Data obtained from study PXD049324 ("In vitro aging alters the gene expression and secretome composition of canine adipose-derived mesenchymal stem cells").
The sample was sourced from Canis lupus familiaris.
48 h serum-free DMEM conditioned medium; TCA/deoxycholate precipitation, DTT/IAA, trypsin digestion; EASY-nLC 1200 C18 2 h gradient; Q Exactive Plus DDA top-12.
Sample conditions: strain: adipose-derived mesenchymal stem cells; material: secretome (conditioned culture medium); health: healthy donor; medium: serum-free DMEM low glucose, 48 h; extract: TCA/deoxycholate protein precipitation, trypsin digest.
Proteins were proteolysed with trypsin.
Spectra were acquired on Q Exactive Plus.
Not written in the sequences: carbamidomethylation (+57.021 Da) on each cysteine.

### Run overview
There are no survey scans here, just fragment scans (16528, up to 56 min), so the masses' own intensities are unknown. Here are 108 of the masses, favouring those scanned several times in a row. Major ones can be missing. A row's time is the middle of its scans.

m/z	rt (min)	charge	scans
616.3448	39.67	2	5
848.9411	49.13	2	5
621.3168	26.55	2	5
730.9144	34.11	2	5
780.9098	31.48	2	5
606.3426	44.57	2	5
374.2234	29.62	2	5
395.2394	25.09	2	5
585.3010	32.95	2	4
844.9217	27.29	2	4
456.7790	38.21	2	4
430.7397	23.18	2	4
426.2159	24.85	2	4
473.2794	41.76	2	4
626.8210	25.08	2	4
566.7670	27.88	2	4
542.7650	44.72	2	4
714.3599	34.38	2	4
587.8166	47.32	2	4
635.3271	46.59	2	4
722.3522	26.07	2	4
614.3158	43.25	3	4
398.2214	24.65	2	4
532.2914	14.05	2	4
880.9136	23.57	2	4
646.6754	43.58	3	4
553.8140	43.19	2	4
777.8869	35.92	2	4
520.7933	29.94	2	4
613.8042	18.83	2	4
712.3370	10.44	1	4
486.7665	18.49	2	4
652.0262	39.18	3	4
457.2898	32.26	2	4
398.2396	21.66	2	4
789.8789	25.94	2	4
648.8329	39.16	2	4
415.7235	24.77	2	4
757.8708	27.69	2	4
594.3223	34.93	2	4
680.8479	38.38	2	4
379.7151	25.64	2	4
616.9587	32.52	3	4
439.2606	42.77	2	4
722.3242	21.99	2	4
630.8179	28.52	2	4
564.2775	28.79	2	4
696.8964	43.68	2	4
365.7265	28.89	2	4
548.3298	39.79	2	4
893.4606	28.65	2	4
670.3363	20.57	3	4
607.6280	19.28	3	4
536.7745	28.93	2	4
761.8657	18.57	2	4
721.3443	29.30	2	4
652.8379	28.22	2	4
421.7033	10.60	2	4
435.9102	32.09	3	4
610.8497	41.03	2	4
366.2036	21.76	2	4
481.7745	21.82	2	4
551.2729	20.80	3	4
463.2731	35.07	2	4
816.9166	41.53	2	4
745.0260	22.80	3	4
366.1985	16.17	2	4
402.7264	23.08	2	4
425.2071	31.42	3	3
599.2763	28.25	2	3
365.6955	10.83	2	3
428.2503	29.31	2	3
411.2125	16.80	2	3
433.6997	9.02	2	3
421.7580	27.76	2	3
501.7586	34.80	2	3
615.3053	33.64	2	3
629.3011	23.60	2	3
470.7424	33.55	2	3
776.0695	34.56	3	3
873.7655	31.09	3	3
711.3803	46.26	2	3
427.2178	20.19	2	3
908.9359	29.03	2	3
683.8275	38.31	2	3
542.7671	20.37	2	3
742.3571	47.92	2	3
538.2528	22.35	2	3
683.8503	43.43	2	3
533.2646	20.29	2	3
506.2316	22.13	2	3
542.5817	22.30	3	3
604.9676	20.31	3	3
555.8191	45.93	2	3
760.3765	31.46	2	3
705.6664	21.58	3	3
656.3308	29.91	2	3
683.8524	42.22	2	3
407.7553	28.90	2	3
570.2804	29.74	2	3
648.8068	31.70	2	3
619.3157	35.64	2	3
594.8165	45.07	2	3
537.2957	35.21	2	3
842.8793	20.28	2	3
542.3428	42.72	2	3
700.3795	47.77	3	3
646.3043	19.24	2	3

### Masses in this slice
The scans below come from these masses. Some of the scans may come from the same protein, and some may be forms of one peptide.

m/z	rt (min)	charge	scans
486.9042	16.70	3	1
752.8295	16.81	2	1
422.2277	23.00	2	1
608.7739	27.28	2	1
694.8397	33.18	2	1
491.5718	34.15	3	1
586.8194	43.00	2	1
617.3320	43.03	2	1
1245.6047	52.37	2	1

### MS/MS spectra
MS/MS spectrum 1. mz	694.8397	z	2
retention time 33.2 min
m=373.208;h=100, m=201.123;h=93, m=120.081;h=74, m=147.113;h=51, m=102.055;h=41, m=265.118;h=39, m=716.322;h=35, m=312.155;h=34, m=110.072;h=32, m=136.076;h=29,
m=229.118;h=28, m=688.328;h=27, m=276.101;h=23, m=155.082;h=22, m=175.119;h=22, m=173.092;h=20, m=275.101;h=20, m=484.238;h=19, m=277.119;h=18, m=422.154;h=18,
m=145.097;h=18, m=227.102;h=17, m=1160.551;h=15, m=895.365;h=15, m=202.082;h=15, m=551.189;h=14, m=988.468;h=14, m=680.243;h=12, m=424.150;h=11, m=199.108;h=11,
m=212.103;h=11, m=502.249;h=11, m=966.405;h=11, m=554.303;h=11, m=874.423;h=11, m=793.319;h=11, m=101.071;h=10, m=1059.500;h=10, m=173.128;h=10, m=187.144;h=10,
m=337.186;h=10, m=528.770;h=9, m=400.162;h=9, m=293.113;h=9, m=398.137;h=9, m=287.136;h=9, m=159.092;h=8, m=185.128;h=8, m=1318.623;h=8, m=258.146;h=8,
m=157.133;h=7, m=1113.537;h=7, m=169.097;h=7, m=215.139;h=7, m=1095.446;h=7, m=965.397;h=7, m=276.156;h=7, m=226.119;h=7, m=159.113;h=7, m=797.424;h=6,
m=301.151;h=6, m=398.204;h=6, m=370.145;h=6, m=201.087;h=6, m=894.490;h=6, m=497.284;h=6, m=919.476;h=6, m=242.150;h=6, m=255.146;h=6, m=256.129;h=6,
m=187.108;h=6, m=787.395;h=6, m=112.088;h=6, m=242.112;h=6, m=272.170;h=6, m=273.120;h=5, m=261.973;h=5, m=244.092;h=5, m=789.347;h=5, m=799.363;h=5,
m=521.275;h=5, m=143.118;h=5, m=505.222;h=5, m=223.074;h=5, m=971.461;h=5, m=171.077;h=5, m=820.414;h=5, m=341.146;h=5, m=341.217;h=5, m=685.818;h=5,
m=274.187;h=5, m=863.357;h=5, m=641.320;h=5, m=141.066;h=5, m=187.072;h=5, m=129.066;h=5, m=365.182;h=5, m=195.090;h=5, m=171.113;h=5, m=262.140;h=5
Best candidate: EVTANSVWEPEK (confidence 0.99)
Protein: Complement C1s subcomponent (C1S, A0A8I3PUL5)
Assigned peaks: 373.21 is y_3 | 201.12 is a_2 | 147.11 is y_1 | 102.06 is a_1 | 312.16 is b_3-H2O | 229.12 is b_2 | 688.33 is y_5 | 484.24 is y_4-H2O | 1160.55 is y_10 | 988.47 is y_8 | 502.25 is y_4 | 874.42 is y_7 | 1059.50 is y_9 | 287.14 is TAN internal | 159.09 is imm W | 258.15 is y_2-H2O | 1113.54 is b_10 | 276.16 is y_2 | 301.15 is NSV internal | 787.40 is y_6 | 273.12 is ANS internal | 971.46 is y_8-NH3

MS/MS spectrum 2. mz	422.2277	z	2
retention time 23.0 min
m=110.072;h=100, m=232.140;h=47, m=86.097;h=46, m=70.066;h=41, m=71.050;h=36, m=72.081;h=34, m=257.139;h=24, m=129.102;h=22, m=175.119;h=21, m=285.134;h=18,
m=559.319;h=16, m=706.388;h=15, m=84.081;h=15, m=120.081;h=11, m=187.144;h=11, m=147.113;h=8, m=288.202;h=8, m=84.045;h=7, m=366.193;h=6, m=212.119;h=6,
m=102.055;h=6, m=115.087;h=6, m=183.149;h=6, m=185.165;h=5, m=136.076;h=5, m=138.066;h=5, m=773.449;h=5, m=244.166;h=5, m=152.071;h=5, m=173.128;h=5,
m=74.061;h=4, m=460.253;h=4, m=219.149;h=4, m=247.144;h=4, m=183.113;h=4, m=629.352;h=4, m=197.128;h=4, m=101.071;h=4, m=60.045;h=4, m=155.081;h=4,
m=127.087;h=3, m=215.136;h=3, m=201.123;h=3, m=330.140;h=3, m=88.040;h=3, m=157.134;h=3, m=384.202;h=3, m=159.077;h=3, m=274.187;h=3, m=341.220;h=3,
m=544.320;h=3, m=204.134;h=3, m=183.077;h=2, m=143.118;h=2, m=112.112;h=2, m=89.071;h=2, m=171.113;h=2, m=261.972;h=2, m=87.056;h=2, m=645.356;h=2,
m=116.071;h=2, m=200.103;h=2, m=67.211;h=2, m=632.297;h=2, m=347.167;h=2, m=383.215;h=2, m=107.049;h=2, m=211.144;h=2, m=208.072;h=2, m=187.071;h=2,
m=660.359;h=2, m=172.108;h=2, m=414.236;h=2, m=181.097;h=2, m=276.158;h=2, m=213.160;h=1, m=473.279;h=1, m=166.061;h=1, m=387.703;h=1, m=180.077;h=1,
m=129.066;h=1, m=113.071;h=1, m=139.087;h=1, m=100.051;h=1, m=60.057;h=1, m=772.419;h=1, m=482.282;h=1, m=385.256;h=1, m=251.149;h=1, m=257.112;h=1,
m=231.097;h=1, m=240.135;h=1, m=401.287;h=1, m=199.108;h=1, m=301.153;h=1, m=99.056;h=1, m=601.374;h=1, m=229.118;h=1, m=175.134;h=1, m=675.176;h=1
Best candidate: HFVIDGR (confidence 0.99)
Protein: Laminin subunit alpha-4 (A0A8C0RCM6)
Assigned peaks: 110.07 is imm H | 232.14 is y_2 | 86.10 is imm L/I | 72.08 is imm V | 257.14 is a_2 | 175.12 is y_1 | 285.13 is b_2 | 559.32 is y_5 | 706.39 is y_6 | 120.08 is imm F | 366.19 is b_3-H2O | 185.17 is VI-CO internal | 460.25 is y_4 | 219.15 is FV-CO internal | 247.14 is FV internal | 201.12 is ID-CO internal | 330.14 is y_3-NH3 | 88.04 is imm D | 384.20 is b_3 | 347.17 is y_3 | 213.16 is VI internal | 229.12 is ID internal

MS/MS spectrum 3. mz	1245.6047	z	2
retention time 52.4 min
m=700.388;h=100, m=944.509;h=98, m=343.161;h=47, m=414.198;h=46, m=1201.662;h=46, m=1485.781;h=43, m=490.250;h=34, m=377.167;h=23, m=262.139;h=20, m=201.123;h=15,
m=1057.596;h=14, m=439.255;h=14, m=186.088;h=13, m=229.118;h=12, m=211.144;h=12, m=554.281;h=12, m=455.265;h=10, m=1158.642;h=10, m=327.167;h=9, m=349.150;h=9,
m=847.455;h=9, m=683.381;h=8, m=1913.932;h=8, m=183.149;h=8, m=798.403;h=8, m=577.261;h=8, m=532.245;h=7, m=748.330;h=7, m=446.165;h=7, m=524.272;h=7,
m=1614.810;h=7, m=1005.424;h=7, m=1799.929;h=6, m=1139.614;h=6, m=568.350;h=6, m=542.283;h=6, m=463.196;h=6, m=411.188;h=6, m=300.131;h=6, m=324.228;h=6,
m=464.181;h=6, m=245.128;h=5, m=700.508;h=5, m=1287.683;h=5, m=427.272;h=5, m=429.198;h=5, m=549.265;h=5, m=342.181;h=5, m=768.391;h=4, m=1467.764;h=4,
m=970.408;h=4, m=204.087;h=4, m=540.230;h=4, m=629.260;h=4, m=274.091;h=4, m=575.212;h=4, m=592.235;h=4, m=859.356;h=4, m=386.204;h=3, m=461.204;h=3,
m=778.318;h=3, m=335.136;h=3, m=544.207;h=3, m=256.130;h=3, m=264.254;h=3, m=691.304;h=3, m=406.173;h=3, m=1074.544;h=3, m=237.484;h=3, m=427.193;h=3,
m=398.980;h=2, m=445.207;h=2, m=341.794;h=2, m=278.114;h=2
Best candidate: DINAYNGQEPTETLPFPIIDDK (confidence 0.99)
Protein: Peroxiredoxin-6 (PRDX6, A0A8C0SEH4)
Assigned peaks: 700.39 is y_6 | 944.51 is y_8 | 343.16 is b_3 | 414.20 is b_4 | 1485.78 is y_13 | 490.25 is y_4 | 377.17 is y_3 | 262.14 is y_2 | 201.12 is a_2 | 1057.60 is y_9 | 439.26 is PIID internal | 186.09 is NA internal | 229.12 is b_2 | 211.14 is LP internal | 554.28 is PIIDD internal | 455.27 is LPFP internal | 1158.64 is y_10 | 349.15 is NAY internal | 847.46 is y_7 | 1913.93 is y_17 | 183.15 is LP-CO internal | 577.26 is b_5 | 748.33 is b_7 | 1005.42 is b_9 | 568.35 is PFPII internal | 542.28 is PTETL internal | 463.20 is NAYN internal | 300.13 is NGQ internal | 324.23 is PII internal | 245.13 is PF internal | 1287.68 is y_11 | 429.20 is PTET internal | 549.27 is a_5 | 342.18 is PFP internal | 1467.76 is y_13-H2O | 859.36 is b_8-NH3 | 386.20 is a_4 | 335.14 is YNG internal | 691.30 is b_6 | 406.17 is AYNG internal | 278.11 is YN internal

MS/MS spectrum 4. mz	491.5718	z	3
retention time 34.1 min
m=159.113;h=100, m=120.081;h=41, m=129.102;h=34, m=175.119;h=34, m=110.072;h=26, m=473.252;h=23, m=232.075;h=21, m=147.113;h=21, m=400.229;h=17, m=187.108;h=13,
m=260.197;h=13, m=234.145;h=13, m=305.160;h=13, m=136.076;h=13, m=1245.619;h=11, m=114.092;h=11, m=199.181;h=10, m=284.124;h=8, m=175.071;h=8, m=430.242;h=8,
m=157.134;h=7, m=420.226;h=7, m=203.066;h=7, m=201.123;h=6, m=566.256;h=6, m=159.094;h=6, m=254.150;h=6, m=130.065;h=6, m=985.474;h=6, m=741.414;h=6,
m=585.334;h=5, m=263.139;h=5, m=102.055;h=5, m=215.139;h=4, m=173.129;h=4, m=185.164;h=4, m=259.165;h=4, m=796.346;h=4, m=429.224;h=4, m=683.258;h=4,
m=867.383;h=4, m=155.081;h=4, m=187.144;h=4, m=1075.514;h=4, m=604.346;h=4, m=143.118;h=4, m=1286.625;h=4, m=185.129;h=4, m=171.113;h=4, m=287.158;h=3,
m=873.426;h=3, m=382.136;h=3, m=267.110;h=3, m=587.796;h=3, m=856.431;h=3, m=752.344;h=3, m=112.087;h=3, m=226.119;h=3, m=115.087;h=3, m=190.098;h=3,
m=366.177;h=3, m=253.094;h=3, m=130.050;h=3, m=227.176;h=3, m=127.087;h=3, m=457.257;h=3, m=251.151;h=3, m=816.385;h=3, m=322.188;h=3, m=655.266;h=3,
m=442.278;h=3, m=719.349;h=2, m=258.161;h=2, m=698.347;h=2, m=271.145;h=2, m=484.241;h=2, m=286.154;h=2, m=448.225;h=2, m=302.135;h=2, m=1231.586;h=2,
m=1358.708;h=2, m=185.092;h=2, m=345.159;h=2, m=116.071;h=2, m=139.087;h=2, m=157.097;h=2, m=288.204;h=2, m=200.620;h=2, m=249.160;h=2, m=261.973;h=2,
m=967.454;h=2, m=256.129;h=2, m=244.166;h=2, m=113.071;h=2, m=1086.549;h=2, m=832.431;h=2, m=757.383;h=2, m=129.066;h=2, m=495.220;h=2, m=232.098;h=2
Best candidate: SVDSVEDHLAWSK (confidence 0.99)
Protein: Peroxiredoxin-6 (PRDX6, A0A8C0SEH4)
Assigned peaks: 159.11 is a_2 | 129.10 is y_1-H2O | 110.07 is imm H | 473.25 is y_4-H2O | 147.11 is y_1 | 187.11 is b_2 | 234.15 is y_2 | 284.12 is b_3-H2O | 420.23 is y_3 | 159.09 is imm W | 985.47 is y_8 | 102.06 is imm E | 604.35 is y_5 | 382.14 is EDH internal | 856.43 is y_7 | 366.18 is DHL internal | 322.19 is HLA internal | 484.24 is y_8-H2O++ | 302.14 is b_3 | 495.22 is EDHL internal

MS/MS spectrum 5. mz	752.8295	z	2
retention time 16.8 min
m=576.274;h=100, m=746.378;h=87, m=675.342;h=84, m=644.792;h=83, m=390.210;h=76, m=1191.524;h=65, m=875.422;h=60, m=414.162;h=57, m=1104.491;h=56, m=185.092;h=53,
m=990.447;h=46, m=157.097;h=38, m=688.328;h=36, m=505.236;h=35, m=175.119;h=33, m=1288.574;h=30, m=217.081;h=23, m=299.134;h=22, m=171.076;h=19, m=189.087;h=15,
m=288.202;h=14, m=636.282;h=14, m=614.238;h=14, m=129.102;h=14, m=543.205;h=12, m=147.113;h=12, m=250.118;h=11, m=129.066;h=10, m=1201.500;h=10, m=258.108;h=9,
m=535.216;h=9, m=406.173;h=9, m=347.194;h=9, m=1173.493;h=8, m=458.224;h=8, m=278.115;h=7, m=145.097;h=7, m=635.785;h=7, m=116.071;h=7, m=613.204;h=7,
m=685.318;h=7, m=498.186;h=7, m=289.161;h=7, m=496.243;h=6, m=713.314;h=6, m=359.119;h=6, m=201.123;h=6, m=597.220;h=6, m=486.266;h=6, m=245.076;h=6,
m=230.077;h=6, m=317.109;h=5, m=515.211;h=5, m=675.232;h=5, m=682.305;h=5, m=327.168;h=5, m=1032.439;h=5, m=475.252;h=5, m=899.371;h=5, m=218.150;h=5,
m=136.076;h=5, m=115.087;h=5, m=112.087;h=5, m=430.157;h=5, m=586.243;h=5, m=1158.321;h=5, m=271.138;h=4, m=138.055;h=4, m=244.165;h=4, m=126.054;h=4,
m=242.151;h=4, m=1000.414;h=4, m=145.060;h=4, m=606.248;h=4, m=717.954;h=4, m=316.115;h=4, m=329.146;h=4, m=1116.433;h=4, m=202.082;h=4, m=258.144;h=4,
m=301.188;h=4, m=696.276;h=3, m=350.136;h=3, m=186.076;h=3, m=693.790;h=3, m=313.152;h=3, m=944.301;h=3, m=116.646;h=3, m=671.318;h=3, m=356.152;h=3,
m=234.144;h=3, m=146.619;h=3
Best candidate: TDPSNDEAVADTNR (confidence 0.99)
Protein: Laminin subunit alpha-4 (A0A8C0RCM6)
Assigned peaks: 576.27 is y_5 | 746.38 is y_7 | 675.34 is y_6 | 644.79 is y_12++ | 390.21 is y_3 | 1191.52 is y_11 | 875.42 is y_8 | 414.16 is DPSN internal | 1104.49 is y_10 | 185.09 is PS internal | 990.45 is y_9 | 157.10 is PS-CO internal | 505.24 is y_4 | 175.12 is y_1 | 1288.57 is y_12 | 217.08 is b_2 | 299.13 is PSN internal | 189.09 is a_2 | 636.28 is y_12-NH3++ | 614.24 is PSNDEA internal | 543.21 is PSNDE internal | 635.79 is y_12-H2O++ | 613.20 is b_6-NH3 | 498.19 is b_5-NH3 | 289.16 is y_2 | 359.12 is NDE internal | 245.08 is DE internal | 230.08 is ND internal | 317.11 is SND internal | 515.21 is b_5 | 112.09 is imm R-NH3 | 430.16 is NDEA internal | 242.15 is AVA internal | 1000.41 is b_10 | 316.12 is DEA internal | 202.08 is SN internal | 693.79 is y_13-NH3++

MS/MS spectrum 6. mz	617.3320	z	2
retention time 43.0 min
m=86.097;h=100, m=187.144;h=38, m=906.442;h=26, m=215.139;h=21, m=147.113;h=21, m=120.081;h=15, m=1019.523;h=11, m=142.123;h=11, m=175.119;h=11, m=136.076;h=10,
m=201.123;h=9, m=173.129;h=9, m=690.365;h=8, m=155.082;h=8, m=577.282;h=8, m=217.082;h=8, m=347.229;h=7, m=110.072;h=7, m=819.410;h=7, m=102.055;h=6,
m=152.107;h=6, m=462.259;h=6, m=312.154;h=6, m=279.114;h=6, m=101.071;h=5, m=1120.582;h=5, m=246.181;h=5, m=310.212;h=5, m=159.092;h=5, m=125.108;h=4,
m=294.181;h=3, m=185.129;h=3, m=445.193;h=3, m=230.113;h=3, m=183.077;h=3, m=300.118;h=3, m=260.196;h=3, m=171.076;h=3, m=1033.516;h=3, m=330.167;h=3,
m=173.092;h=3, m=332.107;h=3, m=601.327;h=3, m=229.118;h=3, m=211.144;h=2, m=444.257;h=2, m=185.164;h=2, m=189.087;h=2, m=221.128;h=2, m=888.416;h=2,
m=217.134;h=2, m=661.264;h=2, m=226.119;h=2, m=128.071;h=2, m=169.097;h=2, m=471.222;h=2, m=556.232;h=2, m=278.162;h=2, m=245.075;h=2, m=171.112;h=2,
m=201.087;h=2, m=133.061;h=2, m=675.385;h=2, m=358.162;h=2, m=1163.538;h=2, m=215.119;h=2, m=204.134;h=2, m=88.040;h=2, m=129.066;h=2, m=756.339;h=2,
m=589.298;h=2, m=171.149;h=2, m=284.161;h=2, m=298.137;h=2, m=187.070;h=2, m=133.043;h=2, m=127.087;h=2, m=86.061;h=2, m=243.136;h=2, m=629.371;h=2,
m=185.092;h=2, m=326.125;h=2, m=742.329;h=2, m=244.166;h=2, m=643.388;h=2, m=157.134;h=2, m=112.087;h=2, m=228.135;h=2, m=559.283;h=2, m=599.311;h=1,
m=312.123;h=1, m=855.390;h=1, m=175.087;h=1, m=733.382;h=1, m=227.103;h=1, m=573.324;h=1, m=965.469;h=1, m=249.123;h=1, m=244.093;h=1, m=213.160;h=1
Best candidate: LTLSELDDTVK (confidence 0.99)
Protein: Laminin subunit alpha-4 (A0A8C0RCM6)
Assigned peaks: 86.10 is imm L/I | 187.14 is a_2 | 906.44 is y_8 | 215.14 is b_2 | 147.11 is y_1 | 1019.52 is y_9 | 201.12 is LS internal | 173.13 is LS-CO internal | 690.37 is y_6 | 577.28 is y_5 | 217.08 is SE internal | 347.23 is y_3 | 819.41 is y_7 | 102.06 is imm E | 462.26 is y_4 | 312.15 is LSE-H2O internal | 1120.58 is y_10 | 246.18 is y_2 | 310.21 is b_3-H2O | 445.19 is SELD internal | 330.17 is LSE internal | 332.11 is DDT internal | 229.12 is LD internal | 189.09 is SE-CO internal | 358.16 is ELD internal | 88.04 is imm D | 243.14 is EL internal

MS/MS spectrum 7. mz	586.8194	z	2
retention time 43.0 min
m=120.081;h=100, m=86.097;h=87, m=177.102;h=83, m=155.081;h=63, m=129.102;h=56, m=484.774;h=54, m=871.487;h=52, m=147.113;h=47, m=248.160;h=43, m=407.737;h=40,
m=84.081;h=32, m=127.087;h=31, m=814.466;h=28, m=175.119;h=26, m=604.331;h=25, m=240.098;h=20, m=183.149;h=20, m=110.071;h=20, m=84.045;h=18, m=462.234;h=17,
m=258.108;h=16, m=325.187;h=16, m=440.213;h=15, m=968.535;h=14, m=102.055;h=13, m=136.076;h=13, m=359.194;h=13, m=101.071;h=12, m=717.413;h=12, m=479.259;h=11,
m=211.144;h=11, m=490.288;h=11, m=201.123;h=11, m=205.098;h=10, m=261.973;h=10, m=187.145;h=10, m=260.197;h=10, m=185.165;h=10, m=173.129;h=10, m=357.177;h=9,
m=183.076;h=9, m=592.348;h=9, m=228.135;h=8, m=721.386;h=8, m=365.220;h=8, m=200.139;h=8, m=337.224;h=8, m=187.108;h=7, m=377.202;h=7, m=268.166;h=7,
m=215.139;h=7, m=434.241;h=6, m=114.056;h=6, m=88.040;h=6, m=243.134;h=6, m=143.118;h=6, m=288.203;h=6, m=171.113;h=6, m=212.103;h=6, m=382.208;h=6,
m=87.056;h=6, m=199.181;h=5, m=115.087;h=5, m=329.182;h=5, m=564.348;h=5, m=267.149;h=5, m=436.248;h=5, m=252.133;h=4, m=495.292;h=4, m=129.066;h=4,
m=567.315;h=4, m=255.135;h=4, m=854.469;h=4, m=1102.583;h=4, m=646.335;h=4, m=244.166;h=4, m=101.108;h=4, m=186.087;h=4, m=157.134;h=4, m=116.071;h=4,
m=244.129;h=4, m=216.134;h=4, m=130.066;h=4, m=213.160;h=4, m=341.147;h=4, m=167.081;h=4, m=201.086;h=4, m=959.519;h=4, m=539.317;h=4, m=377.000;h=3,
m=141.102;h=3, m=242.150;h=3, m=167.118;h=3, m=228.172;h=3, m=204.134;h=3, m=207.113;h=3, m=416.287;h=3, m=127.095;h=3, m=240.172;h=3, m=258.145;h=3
Best candidate: GFPGPLNIETK (confidence 0.99)
Protein: Complement C1s subcomponent (C1S, A0A8I3PUL5)
Assigned peaks: 120.08 is imm F | 86.10 is imm L/I | 177.10 is a_2 | 155.08 is PG internal | 129.10 is y_1-H2O | 484.77 is y_9++ | 871.49 is y_8 | 147.11 is y_1 | 248.16 is y_2 | 407.74 is y_7++ | 84.08 is imm K-NH3 | 127.09 is PG-CO internal | 814.47 is y_7 | 604.33 is y_5 | 183.15 is PL-CO internal | 84.05 is imm E-H2O | 325.19 is PLN internal | 968.54 is y_9 | 102.06 is imm E | 359.19 is y_3-H2O | 717.41 is y_6 | 479.26 is PGPLN internal | 211.14 is PL internal | 490.29 is y_4 | 205.10 is b_2 | 357.18 is NIE internal | 592.35 is PGPLNI internal | 228.14 is LN internal | 365.22 is PGPL internal | 200.14 is LN-CO internal | 377.20 is y_3 | 268.17 is GPL internal | 215.14 is IE-CO internal | 243.13 is IE internal | 382.21 is GPLN internal | 87.06 is imm N | 436.25 is y_8++ | 252.13 is PGP internal | 567.32 is PLNIE internal | 854.47 is y_8-NH3 | 101.11 is imm K

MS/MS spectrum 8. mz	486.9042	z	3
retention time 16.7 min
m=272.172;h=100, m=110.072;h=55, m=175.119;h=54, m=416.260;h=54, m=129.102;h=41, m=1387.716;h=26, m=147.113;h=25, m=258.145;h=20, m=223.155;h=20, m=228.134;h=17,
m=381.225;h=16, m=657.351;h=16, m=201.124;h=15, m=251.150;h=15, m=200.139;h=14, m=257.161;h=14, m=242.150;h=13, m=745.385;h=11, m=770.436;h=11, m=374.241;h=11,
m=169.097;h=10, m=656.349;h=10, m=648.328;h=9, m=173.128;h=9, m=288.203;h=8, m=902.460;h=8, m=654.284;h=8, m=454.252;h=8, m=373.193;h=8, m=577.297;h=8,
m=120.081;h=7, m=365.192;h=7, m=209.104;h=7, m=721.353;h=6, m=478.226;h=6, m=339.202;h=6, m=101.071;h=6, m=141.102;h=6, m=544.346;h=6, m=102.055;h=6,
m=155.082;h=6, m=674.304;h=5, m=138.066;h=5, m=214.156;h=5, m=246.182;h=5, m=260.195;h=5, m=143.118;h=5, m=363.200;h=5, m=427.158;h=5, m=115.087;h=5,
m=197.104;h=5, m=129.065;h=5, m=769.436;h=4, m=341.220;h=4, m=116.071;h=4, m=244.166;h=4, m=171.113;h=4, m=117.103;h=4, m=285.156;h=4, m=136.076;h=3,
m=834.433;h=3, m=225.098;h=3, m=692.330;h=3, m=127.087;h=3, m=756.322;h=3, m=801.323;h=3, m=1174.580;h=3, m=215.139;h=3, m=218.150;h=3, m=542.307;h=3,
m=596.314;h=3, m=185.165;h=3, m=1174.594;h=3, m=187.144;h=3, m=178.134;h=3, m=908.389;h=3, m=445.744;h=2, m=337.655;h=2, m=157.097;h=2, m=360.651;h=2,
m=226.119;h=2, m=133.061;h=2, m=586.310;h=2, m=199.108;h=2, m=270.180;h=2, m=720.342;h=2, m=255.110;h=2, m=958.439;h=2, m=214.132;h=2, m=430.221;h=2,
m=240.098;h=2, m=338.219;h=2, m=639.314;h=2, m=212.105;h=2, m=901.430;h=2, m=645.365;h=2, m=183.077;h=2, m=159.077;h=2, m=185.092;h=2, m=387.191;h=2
Best candidate: NLHSSDM(ox)NGLVQK (confidence 0.99)
Protein: Laminin subunit alpha-4 (A0A8C0RCM6)
Assigned peaks: 110.07 is imm H | 129.10 is y_1-H2O | 147.11 is y_1 | 258.15 is y_2-NH3 | 228.13 is b_2 | 200.14 is a_2 | 257.16 is y_2-H2O | 374.24 is y_3 | 654.28 is b_6 | 365.19 is b_3 | 101.07 is imm Q | 544.35 is y_5 | 244.17 is y_4++ | 801.32 is b_7 | 908.39 is b_9-CH4SO
Probable co-eluting peptide: VEPAVDTSR (2+), giving 175.12 is y_1 | 363.20 is y_3 | 478.23 is y_4 | 577.30 is y_5 | 648.33 is y_6 | 745.39 is y_7

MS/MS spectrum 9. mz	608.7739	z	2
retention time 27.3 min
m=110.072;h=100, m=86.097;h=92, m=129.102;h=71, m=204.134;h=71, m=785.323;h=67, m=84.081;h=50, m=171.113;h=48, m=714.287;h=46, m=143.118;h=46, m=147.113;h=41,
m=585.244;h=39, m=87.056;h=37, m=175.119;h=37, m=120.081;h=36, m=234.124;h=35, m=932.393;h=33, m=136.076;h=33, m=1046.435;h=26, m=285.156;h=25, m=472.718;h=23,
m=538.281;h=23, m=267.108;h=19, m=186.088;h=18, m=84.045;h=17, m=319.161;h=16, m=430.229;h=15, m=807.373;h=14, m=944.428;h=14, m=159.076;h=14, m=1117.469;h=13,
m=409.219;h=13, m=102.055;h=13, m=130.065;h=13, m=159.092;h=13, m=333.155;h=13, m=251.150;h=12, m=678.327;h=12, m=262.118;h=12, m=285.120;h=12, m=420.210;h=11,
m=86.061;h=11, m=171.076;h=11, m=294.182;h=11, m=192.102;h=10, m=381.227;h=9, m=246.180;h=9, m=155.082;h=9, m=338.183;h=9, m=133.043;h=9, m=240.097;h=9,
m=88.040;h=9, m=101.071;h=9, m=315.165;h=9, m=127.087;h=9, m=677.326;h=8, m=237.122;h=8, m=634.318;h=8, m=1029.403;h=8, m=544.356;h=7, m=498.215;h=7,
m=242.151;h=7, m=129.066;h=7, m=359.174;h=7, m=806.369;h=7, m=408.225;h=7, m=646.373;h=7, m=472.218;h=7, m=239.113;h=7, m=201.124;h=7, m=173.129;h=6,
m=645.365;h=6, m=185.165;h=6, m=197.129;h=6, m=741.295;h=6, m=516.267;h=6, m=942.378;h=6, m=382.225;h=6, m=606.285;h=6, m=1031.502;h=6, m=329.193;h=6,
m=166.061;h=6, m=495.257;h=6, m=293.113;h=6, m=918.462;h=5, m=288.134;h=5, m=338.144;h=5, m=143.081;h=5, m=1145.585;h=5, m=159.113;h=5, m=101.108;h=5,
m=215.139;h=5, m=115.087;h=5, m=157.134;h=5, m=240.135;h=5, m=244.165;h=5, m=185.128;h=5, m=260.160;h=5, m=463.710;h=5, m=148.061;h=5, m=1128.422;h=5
Best candidate: VANFAESCYR (confidence 0.99)
Protein: Laminin subunit alpha-4 (A0A8C0RCM6)
Assigned peaks: 785.32 is y_6 | 171.11 is b_2 | 714.29 is y_5 | 143.12 is a_2 | 585.24 is y_4 | 87.06 is imm N | 175.12 is y_1 | 120.08 is imm F | 932.39 is y_7 | 136.08 is imm Y | 1046.44 is y_8 | 285.16 is b_3 | 84.05 is imm E-H2O | 1117.47 is y_9 | 102.06 is imm E | 333.16 is ANF internal | 338.18 is y_2 | 133.04 is imm C(cam) | 1029.40 is y_8-NH3 | 498.22 is y_3

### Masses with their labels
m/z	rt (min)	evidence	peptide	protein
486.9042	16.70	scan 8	NLHSSDM(ox)NGLVQK	Laminin subunit alpha-4 (A0A8C0RCM6)
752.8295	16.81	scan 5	TDPSNDEAVADTNR	Laminin subunit alpha-4 (A0A8C0RCM6)
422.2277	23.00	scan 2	HFVIDGR	Laminin subunit alpha-4 (A0A8C0RCM6)
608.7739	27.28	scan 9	VANFAESCYR	Laminin subunit alpha-4 (A0A8C0RCM6)
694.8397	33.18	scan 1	EVTANSVWEPEK	C1S
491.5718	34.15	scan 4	SVDSVEDHLAWSK	PRDX6
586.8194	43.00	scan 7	GFPGPLNIETK	C1S
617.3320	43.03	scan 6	LTLSELDDTVK	Laminin subunit alpha-4 (A0A8C0RCM6)
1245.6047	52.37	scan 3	DINAYNGQEPTETLPFPIIDDK	PRDX6

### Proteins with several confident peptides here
- Scans 1 and 7: 2 peptides of Complement C1s subcomponent (C1S, A0A8I3PUL5). These scans cover residues 261-271 and 304-315 of its 696 residues.
- Scans 2, 5, 6, 8 and 9: 5 peptides of Laminin subunit alpha-4 (A0A8C0RCM6). These scans cover residues 211-220, 611-621, 672-684, 748-761 and 1861-1867 of its 1889 residues.
- Scans 3 and 4: 2 peptides of Peroxiredoxin-6 (PRDX6, A0A8C0SEH4). These scans cover residues 72-106 of its 239 residues.